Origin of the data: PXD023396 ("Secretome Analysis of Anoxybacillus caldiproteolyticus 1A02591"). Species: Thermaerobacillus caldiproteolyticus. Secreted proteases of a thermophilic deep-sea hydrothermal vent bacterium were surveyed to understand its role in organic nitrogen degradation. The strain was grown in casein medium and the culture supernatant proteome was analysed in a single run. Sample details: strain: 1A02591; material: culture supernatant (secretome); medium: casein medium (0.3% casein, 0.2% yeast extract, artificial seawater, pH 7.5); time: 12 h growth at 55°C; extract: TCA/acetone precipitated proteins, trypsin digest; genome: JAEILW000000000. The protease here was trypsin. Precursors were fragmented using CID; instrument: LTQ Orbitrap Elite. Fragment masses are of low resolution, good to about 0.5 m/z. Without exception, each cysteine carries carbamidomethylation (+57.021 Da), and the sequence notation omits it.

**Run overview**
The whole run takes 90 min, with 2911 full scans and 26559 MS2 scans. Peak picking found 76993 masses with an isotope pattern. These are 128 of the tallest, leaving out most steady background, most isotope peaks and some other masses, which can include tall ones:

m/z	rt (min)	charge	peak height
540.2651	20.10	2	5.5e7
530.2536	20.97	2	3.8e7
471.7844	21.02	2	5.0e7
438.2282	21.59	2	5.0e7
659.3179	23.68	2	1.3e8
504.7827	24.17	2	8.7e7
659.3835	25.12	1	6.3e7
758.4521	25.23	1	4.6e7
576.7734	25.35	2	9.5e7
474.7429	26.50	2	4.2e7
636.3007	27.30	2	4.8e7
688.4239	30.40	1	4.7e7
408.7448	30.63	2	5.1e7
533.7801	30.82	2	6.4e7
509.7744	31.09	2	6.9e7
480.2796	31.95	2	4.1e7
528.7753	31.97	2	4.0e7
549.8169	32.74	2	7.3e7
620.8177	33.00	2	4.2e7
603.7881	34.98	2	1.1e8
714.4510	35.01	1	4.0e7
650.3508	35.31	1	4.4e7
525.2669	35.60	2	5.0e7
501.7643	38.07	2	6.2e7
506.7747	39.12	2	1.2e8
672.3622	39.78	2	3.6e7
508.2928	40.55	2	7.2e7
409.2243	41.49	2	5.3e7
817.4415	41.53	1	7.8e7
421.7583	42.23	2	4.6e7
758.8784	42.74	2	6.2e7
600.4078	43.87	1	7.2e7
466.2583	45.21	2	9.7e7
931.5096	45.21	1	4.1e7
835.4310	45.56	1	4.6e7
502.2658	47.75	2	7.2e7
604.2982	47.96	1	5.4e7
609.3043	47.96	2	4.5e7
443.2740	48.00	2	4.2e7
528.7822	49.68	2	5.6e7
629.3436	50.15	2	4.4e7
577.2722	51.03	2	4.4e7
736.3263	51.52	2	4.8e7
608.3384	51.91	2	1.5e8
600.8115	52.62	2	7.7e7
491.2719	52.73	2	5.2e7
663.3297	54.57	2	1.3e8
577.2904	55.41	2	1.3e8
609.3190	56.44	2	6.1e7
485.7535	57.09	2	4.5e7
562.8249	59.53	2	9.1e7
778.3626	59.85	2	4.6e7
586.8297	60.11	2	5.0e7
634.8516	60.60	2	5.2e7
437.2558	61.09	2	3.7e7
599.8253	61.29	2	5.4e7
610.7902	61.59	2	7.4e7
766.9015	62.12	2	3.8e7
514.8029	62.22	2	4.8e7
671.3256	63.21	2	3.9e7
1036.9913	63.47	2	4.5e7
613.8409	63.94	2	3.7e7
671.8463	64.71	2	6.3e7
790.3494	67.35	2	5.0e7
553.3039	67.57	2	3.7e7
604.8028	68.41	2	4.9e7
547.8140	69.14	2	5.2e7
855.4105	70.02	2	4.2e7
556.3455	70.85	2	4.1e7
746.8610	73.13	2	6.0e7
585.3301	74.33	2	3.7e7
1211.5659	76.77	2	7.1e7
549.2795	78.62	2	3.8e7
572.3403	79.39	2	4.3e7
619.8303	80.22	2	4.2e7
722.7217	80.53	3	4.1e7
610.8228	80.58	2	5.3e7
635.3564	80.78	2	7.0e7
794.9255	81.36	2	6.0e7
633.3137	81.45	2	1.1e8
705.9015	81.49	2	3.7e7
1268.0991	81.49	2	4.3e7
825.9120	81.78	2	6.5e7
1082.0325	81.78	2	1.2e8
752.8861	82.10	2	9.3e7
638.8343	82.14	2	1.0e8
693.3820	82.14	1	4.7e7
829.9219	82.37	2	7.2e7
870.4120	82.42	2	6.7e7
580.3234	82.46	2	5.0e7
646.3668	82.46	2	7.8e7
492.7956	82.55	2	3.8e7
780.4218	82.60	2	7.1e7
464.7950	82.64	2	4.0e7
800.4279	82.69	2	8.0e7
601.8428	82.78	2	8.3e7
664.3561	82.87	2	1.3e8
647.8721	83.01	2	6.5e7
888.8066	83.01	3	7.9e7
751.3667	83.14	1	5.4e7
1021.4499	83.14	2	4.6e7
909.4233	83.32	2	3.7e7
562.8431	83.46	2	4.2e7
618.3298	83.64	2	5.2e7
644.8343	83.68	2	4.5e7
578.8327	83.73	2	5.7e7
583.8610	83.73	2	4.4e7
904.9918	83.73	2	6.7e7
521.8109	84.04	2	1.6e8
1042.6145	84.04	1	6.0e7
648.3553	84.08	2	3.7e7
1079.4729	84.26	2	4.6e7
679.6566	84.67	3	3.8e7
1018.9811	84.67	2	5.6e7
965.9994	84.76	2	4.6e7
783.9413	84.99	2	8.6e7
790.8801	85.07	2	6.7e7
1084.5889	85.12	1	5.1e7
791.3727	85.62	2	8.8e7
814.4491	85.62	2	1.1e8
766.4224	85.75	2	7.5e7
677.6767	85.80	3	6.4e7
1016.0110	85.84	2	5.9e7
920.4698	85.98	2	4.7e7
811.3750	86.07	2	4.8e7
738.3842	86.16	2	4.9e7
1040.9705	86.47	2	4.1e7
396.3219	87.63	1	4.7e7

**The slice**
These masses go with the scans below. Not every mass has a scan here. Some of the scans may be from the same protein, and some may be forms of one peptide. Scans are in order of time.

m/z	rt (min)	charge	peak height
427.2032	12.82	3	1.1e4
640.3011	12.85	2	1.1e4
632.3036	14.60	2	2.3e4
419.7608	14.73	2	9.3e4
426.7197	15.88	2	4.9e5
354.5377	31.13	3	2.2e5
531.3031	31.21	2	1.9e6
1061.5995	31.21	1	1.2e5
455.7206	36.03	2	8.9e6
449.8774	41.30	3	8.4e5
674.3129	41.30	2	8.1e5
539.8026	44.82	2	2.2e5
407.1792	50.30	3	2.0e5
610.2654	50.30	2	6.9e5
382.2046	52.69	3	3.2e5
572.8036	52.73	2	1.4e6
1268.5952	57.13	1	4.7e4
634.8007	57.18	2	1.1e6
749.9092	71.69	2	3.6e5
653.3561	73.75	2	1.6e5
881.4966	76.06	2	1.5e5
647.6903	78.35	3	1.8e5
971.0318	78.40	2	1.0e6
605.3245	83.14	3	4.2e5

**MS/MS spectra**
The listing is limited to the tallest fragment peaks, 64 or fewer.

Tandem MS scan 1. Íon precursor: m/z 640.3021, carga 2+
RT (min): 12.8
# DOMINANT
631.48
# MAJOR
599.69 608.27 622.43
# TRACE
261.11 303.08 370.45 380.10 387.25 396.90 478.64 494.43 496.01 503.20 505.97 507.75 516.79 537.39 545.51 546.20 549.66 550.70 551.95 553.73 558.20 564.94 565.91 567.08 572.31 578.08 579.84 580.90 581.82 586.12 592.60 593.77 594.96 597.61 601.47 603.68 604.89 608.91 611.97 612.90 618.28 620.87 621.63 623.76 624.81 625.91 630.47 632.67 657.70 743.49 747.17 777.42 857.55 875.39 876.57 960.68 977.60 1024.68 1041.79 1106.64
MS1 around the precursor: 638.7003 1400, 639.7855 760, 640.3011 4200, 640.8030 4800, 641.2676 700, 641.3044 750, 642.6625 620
Annotation:
303.08  y2
503.20  y4
618.28  y5
747.17  y6
875.39  y7
777.42  b6
631.48  precursor-H2O++
Interpretation: EQM[Oxidation]KEDAEKR [confident]

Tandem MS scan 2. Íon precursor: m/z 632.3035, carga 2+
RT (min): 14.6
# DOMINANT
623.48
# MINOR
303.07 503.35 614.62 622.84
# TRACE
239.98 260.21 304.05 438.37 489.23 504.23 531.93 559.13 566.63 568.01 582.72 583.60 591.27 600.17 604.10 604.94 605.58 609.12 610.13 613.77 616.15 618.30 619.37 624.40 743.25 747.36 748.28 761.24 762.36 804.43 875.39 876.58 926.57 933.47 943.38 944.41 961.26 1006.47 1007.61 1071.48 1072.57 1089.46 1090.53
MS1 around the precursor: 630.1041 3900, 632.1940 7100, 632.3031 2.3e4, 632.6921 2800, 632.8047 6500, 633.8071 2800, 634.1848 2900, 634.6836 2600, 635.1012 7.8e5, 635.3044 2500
Compared with scan 1, the neutral mass is about 16.00 Da lighter. The peaks in common include scan 1's y2, y4, y5, y6 and y7. Moved by the same mass: that scan's b6 to 761.24.
Annotation:
303.07  y2
503.35  y4
618.30  y5
747.36  y6
875.39  y7
1006.47  y8
761.24  b6
961.26  b8
1089.46  b9
239.98  b2-H2O
743.25  b6-H2O
943.38  b8-H2O
1071.48  b9-H2O
623.48  precursor-H2O++
504.23  y4 M+1
748.28  y6 M+1
876.58  y7 M+1
1007.61  y8 M+1
1072.57  b9-H2O M+1
1090.53  b9 M+1
Interpretation: EQMKEDAEKR [confident]

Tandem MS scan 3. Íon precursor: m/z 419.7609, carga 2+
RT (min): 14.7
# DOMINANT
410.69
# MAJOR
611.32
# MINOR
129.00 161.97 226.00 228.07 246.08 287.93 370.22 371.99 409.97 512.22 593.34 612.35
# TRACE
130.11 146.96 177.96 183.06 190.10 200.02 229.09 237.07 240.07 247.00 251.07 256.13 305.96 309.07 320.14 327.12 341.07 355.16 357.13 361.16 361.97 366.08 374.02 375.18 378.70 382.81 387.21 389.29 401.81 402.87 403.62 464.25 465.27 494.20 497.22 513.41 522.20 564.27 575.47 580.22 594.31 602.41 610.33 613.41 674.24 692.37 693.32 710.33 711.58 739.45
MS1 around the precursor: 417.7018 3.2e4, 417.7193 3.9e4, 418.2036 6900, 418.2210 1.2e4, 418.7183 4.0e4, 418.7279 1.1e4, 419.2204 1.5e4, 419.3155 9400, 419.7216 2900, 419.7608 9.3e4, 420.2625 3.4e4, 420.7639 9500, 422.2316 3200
Annotation:
146.96  y1
246.08  y2
375.18  y3
512.22  y4
611.32  y5
739.45  y6
370.22  y6++
228.07  b2
327.12  b3
464.25  b4
593.34  b5
692.37  b6
129.00  y1-H2O
357.13  y3-H2O
410.69  precursor-H2O++
513.41  y4 M+1
612.35  y5 M+1
693.32  b6 M+1
Interpretation: VKVHEVK [confident]

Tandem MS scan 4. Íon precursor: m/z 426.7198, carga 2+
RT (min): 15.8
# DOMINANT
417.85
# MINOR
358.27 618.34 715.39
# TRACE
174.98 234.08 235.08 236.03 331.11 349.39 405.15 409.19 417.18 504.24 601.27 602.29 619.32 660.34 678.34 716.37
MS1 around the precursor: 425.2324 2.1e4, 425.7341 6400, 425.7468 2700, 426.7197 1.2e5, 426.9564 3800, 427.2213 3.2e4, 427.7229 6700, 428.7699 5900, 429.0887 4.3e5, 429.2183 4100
Annotation: no ion series assigned
Interpretation: none found

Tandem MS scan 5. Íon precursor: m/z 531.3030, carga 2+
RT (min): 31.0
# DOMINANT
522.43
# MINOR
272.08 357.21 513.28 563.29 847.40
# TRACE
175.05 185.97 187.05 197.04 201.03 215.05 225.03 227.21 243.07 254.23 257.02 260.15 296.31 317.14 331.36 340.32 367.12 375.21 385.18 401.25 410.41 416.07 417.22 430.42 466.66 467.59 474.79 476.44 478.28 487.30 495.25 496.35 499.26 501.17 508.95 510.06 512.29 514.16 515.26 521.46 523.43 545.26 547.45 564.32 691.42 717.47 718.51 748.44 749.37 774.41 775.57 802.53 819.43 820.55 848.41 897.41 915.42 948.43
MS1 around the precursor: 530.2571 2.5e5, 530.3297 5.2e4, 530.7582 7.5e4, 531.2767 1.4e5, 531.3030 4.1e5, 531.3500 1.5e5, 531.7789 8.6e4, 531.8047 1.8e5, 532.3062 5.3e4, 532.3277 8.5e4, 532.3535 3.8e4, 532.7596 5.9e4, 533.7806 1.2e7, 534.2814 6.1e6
Annotation:
563.29  y5
748.44  y7
819.43  y8
410.41  y8++
802.53  y8-NH3
401.25  y8-H2O++
215.05  a2
522.43  precursor-H2O++
564.32  y5 M+1
749.37  y7 M+1
820.55  y8 M+1
Interpretation: ELAGKPATFK [fairly confident]

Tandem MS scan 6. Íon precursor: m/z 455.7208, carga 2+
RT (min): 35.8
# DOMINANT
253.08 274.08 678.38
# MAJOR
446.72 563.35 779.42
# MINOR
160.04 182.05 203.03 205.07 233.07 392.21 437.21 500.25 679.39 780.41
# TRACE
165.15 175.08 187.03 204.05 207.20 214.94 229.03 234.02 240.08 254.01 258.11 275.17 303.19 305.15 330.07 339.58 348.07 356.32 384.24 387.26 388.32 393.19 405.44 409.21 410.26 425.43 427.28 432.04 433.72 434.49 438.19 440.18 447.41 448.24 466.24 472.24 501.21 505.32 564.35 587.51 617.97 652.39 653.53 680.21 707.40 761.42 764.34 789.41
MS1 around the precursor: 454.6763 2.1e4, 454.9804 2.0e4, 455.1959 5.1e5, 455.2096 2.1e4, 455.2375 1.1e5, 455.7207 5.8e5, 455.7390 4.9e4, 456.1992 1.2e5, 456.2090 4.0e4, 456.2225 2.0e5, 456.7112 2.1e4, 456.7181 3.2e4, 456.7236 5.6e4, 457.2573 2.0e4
Annotation: no ion series assigned
Interpretation: none found

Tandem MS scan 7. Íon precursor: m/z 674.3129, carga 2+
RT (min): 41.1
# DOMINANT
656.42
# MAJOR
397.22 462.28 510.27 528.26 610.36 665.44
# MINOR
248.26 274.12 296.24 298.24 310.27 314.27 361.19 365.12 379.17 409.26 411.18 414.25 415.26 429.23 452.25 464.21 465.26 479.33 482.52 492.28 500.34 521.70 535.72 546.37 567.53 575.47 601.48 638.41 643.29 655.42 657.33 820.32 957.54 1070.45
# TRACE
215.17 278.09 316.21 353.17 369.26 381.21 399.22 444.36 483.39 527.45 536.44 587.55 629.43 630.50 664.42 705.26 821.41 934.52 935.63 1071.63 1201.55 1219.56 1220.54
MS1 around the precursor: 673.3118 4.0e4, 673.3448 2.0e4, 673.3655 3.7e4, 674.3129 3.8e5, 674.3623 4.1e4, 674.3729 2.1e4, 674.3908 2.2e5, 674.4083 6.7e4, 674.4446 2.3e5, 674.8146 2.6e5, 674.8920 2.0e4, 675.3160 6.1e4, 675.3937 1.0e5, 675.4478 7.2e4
Annotation:
278.09  y2
528.26  y4
643.29  y5
1219.56  y10
610.36  y10++
705.26  b6
353.17  b6++
820.32  b7
957.54  b8
1070.45  b9
510.27  y4-H2O
601.48  b10++ or y10-H2O++
665.44  precursor-H2O++
821.41  b7 M+1
1071.63  b9 M+1
1220.54  y10 M+1
Interpretation: KGPFCDDHLMK [confident]

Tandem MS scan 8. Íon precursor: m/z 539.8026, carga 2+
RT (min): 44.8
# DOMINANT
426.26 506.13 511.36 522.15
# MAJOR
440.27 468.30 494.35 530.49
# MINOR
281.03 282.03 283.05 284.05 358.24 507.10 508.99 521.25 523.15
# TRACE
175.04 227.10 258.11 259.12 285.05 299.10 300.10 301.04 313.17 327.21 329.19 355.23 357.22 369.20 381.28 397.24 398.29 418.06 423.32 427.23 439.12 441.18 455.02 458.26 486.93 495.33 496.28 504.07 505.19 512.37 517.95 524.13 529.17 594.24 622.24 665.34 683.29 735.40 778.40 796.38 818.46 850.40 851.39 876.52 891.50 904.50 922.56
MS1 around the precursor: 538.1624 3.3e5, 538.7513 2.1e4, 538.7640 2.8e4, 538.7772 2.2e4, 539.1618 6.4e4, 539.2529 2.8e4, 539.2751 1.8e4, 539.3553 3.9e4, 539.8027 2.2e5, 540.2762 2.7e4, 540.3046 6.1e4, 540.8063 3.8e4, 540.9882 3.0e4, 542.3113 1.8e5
Annotation: no ion series assigned
Interpretation: unidentified

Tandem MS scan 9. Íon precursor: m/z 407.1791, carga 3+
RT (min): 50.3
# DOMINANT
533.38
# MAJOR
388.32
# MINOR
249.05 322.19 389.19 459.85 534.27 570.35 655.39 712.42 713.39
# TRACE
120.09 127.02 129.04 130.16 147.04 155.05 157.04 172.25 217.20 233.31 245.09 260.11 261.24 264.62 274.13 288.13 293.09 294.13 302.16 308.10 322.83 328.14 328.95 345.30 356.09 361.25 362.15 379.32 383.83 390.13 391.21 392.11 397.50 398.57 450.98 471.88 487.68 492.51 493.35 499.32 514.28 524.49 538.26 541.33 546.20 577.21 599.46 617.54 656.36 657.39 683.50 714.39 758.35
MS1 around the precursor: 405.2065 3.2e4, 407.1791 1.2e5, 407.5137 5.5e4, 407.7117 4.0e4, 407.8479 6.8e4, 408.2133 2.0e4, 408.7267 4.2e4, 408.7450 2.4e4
Annotation:
147.04  y1
391.21  y3
322.19  y5++
758.35  y6
459.85  y7++
533.38  y8++
388.32  y9+++
155.05  b2
302.16  b3
577.21  b5
524.49  y8-H2O++
127.02  a2
274.13  a3
120.09  imm(F)
Interpretation: GPFCDDHLMK [confident]

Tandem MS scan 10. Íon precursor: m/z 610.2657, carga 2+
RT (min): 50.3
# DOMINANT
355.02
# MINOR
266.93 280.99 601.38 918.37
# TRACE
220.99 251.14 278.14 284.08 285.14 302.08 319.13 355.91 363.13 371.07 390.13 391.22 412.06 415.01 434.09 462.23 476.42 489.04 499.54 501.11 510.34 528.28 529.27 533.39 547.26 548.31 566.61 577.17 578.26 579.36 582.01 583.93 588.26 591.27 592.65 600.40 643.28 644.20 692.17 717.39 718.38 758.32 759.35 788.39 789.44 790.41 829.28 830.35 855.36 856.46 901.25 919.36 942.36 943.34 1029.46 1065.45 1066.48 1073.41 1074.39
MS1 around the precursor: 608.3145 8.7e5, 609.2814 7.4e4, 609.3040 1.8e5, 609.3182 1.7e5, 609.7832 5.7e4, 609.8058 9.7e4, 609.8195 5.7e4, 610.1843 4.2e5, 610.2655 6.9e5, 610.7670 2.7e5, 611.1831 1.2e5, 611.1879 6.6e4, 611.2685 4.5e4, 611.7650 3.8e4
The same neutral mass as scan 9, at another charge and at about the same time. Shared peaks include that scan's b3, b5, y3, y6 and y8++.
Annotation:
278.14  y2
391.22  y3
528.28  y4
643.28  y5
758.32  y6
918.37  y7
1065.45  y8
533.39  y8++
302.08  b3
577.17  b5
692.17  b6
829.28  b7
942.36  b8
1073.41  b9
284.08  b3-H2O
285.14  b3-NH3
601.38  precursor-H2O++
529.27  y4 M+1
578.26  b5 M+1
644.20  y5 M+1
759.35  y6 M+1
830.35  b7 M+1
919.36  y7 M+1
943.34  b8 M+1
1066.48  y8 M+1
1074.39  b9 M+1
Interpretation: GPFCDDHLMK [confident]

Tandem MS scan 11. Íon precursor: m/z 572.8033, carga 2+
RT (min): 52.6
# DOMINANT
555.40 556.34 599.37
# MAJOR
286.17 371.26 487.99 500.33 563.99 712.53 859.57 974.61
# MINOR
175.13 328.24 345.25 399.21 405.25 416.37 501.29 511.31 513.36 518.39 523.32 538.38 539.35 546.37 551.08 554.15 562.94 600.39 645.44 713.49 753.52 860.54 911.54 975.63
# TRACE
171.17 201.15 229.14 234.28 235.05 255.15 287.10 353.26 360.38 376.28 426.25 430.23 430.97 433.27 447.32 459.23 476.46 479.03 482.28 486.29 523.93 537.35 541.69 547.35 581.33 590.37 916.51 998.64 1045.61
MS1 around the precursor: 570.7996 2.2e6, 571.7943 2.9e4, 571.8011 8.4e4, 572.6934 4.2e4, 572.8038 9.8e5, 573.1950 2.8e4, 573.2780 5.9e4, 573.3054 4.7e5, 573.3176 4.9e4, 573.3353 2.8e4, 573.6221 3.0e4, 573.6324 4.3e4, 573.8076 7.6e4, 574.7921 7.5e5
Annotation:
234.28  y2
371.26  y3
500.33  y4
599.37  y5
712.53  y6
859.57  y7
430.23  y7++
974.61  y8
487.99  y8++
1045.61  y9
523.32  y9++
171.17  b2
286.17  b3
433.27  b4
546.37  b5
645.44  b6
911.54  b8
998.64  b9
353.26  y3-H2O
482.28  y4-H2O
581.33  y5-H2O
405.25  a4
518.39  a5
563.99  precursor-H2O++
501.29  y4 M+1
547.35  b5 M+1
600.39  y5 M+1
713.49  y6 M+1
860.54  y7 M+1
975.63  y8 M+1
Interpretation: VADFLVEHSK [confident]

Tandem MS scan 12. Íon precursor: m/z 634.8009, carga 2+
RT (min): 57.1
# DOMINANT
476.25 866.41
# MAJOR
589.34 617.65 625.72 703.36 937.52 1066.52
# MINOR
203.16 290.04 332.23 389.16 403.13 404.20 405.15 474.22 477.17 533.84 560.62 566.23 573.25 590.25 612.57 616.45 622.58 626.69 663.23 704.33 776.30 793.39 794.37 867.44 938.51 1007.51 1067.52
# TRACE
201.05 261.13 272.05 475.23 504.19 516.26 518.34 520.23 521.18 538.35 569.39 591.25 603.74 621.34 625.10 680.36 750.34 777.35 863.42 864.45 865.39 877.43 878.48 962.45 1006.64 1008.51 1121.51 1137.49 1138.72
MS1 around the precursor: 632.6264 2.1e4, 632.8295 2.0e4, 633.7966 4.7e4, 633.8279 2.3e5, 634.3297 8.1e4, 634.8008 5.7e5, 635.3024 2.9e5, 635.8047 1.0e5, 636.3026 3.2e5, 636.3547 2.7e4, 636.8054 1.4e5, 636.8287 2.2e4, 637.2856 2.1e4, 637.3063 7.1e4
Annotation:
290.04  y2
389.16  y3
476.25  y4
589.34  y5
703.36  y6
866.41  y7
937.52  y8
1066.52  y9
533.84  y9++
1137.49  y10
569.39  y10++
203.16  b2
332.23  b3
403.13  b4
566.23  b5
680.36  b6
793.39  b7
663.23  b6-NH3
776.30  b7-NH3
863.42  b8-NH3
962.45  b9-NH3
538.35  a5
625.72  precursor-H2O++
477.17  y4 M+1
590.25  y5 M+1
704.33  y6 M+1
777.35  b7-NH3 M+1
794.37  b7 M+1
864.45  b8-NH3 M+1
867.44  y7 M+1
938.51  y8 M+1
1067.52  y9 M+1
Interpretation: MAEAYNLSVDR [confident]

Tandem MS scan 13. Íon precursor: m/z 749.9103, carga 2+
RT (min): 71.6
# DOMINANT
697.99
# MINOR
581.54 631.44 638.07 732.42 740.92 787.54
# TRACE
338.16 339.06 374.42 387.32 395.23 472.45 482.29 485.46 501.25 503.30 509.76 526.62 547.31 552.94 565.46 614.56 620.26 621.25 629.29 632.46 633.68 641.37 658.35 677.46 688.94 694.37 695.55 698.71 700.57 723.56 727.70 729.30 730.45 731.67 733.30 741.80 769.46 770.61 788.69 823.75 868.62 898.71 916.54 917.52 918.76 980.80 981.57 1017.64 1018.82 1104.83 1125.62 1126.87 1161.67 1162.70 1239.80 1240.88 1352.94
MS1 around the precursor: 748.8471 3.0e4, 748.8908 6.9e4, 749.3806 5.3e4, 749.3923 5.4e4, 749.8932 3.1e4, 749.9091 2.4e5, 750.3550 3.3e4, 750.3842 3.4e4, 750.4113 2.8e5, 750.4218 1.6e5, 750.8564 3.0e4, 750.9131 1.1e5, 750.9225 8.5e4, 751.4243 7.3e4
Annotation:
503.30  y4
631.44  y5
730.45  y6
787.54  y7
916.54  y8
1017.64  y9
552.94  y10++
1161.67  y11
581.54  y11++
638.07  y12++
338.16  b3
395.23  b4
482.29  b5
868.62  b9
1125.62  b11
1239.80  b12
565.46  b6-H2O
694.37  b7-H2O
740.92  precursor-H2O++
632.46  y5 M+1
695.55  b7-H2O M+1
788.69  y7 M+1
1018.82  y9 M+1
1162.70  y11 M+1
1240.88  b12 M+1
Interpretation: [Gln->pyro-Glu]-QLLGSTEGVKENLK [confident]

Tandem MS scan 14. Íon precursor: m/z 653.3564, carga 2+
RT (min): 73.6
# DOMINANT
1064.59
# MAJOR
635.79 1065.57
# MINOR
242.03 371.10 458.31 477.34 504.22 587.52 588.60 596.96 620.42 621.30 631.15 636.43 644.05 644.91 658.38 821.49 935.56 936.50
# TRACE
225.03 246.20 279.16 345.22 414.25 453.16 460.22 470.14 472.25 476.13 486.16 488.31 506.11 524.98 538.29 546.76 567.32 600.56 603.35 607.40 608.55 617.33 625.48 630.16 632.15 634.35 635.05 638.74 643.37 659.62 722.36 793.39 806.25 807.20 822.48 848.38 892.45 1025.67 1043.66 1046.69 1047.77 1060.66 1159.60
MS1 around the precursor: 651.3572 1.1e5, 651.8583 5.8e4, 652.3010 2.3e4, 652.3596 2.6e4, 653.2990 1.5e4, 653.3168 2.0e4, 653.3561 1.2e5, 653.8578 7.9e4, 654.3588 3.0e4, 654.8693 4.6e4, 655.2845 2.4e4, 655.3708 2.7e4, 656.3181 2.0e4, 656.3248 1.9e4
Annotation:
246.20  y2
345.22  y3
458.31  y4
587.52  y5
658.38  y6
821.49  y7
935.56  y8
1064.59  y9
596.96  y10++
242.03  b2
371.10  b3
848.38  b7
1060.66  b9
1159.60  b10
225.03  b2-NH3
822.48  y7 M+1
936.50  y8 M+1
1065.57  y9 M+1
Interpretation: LQENYAELVVK [confident]

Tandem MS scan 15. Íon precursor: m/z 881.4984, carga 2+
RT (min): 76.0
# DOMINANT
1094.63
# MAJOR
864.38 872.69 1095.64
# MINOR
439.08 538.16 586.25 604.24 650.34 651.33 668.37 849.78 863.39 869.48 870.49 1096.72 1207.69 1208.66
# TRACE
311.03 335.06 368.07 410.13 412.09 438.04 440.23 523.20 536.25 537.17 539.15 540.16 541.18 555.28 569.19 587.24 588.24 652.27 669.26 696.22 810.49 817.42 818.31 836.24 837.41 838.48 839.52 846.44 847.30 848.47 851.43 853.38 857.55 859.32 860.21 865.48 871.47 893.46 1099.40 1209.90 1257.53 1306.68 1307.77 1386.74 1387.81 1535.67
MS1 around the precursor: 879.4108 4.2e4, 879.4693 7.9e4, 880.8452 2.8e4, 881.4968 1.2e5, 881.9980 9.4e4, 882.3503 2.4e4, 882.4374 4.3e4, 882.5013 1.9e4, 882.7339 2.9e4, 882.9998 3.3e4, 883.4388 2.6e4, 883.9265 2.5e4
Annotation:
335.06  y3
869.48  y8
1094.63  y10
1207.69  y11
604.24  y11++
1306.68  y12
817.42  y15++
555.28  b5
668.37  b6
893.46  b8
851.43  y8-H2O
368.07  b3-NH3
439.08  b4-NH3
537.17  b5-H2O
538.16  b5-NH3
650.34  b6-H2O
651.33  b6-NH3
872.69  precursor-H2O++
440.23  b4-NH3 M+1
539.15  b5-NH3 M+1
652.27  b6-NH3 M+1
669.26  b6 M+1
870.49  y8 M+1
1095.64  y10 M+1
1208.66  y11 M+1
1307.77  y12 M+1
Interpretation: QQQAVIPQPPQVISTK [fairly confident]

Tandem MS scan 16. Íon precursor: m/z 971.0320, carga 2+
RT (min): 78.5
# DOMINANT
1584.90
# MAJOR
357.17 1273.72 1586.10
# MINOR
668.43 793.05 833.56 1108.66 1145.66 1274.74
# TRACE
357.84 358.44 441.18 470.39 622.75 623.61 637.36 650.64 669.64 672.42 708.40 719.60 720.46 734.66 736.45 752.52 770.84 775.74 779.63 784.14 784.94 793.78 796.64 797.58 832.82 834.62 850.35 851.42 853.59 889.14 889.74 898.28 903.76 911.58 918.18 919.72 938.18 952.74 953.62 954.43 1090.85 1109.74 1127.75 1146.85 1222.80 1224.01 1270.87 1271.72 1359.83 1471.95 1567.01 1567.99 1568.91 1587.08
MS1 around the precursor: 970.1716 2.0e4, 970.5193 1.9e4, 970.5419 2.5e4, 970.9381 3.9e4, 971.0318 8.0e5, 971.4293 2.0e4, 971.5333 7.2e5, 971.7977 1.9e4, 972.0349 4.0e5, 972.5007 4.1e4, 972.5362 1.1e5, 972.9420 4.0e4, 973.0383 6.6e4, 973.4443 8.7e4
Annotation:
357.17  y3
470.39  y4
668.43  y6
796.64  y7
1108.66  y10
1222.80  y11
719.60  b6
833.56  b7
1145.66  b10
1273.72  b11
1471.95  b13
1584.90  b14
793.05  b14++
898.28  b16++
1127.75  b10-H2O
1567.01  b14-H2O
1567.99  b14-NH3
720.46  b6 M+1
797.58  y7 M+1
834.62  b7 M+1
1109.74  y10 M+1
1146.85  b10 M+1
1274.74  b11 M+1
1568.91  b14-NH3 M+1
1586.10  b14 M+1
Interpretation: ILNHLQNPSQQPTIPLQ [fairly confident]

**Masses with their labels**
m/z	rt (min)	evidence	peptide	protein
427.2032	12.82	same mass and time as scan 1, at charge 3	EQM[Oxidation]KEDAEKR	tig
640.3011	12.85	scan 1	EQM[Oxidation]KEDAEKR	tig
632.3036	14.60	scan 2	EQMKEDAEKR	tig
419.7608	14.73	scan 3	VKVHEVK	tig
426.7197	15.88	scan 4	unknown	-
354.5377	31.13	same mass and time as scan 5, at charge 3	ELAGKPATFK	tig
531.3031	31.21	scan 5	ELAGKPATFK	tig
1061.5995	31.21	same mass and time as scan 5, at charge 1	ELAGKPATFK	tig
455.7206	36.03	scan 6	unknown	-
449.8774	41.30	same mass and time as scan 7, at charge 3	KGPFCDDHLMK	rpsS
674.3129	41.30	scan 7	KGPFCDDHLMK	rpsS
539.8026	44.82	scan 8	unknown	-
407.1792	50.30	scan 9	GPFCDDHLMK	rpsS
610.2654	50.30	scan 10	GPFCDDHLMK	rpsS
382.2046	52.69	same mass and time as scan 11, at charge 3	VADFLVEHSK	tig
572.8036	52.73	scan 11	VADFLVEHSK	tig
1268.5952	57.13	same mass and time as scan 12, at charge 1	MAEAYNLSVDR	tig
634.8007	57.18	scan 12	MAEAYNLSVDR	tig
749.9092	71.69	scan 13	[Gln->pyro-Glu]-QLLGSTEGVKENLK	tig
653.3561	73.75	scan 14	LQENYAELVVK	tig
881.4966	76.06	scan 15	QQQAVIPQPPQVISTK	Rubrerythrin family protein (A0A7V9Z7V9)
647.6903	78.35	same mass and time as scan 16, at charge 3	ILNHLQNPSQQPTIPLQ	Rubrerythrin family protein (A0A7V9Z7V9)
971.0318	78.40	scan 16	ILNHLQNPSQQPTIPLQ	Rubrerythrin family protein (A0A7V9Z7V9)
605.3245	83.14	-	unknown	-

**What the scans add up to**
- Scans 1, 2, 3, 5, 11, 12, 13 and 14: 7 peptides of Trigger factor (tig, A0A7V9Z441, Thermaerobacillus caldiproteolyticus). These scans cover residues 145-155, 227-243, 347-356, 386-396, 399-412 and 416-425 of its 428 residues.
- Scans 7, 9 and 10: 2 peptides of Small ribosomal subunit protein uS19 (rpsS, A0A7W0C160, Thermaerobacillus caldiproteolyticus). These scans cover residues 7-17 of its 92 residues.
- Scans 15 and 16: 2 peptides of Rubrerythrin family protein (HNR31_002465, A0A7V9Z7V9, Thermaerobacillus caldiproteolyticus). These scans cover residues 9-24 and 73-89 of its 89 residues.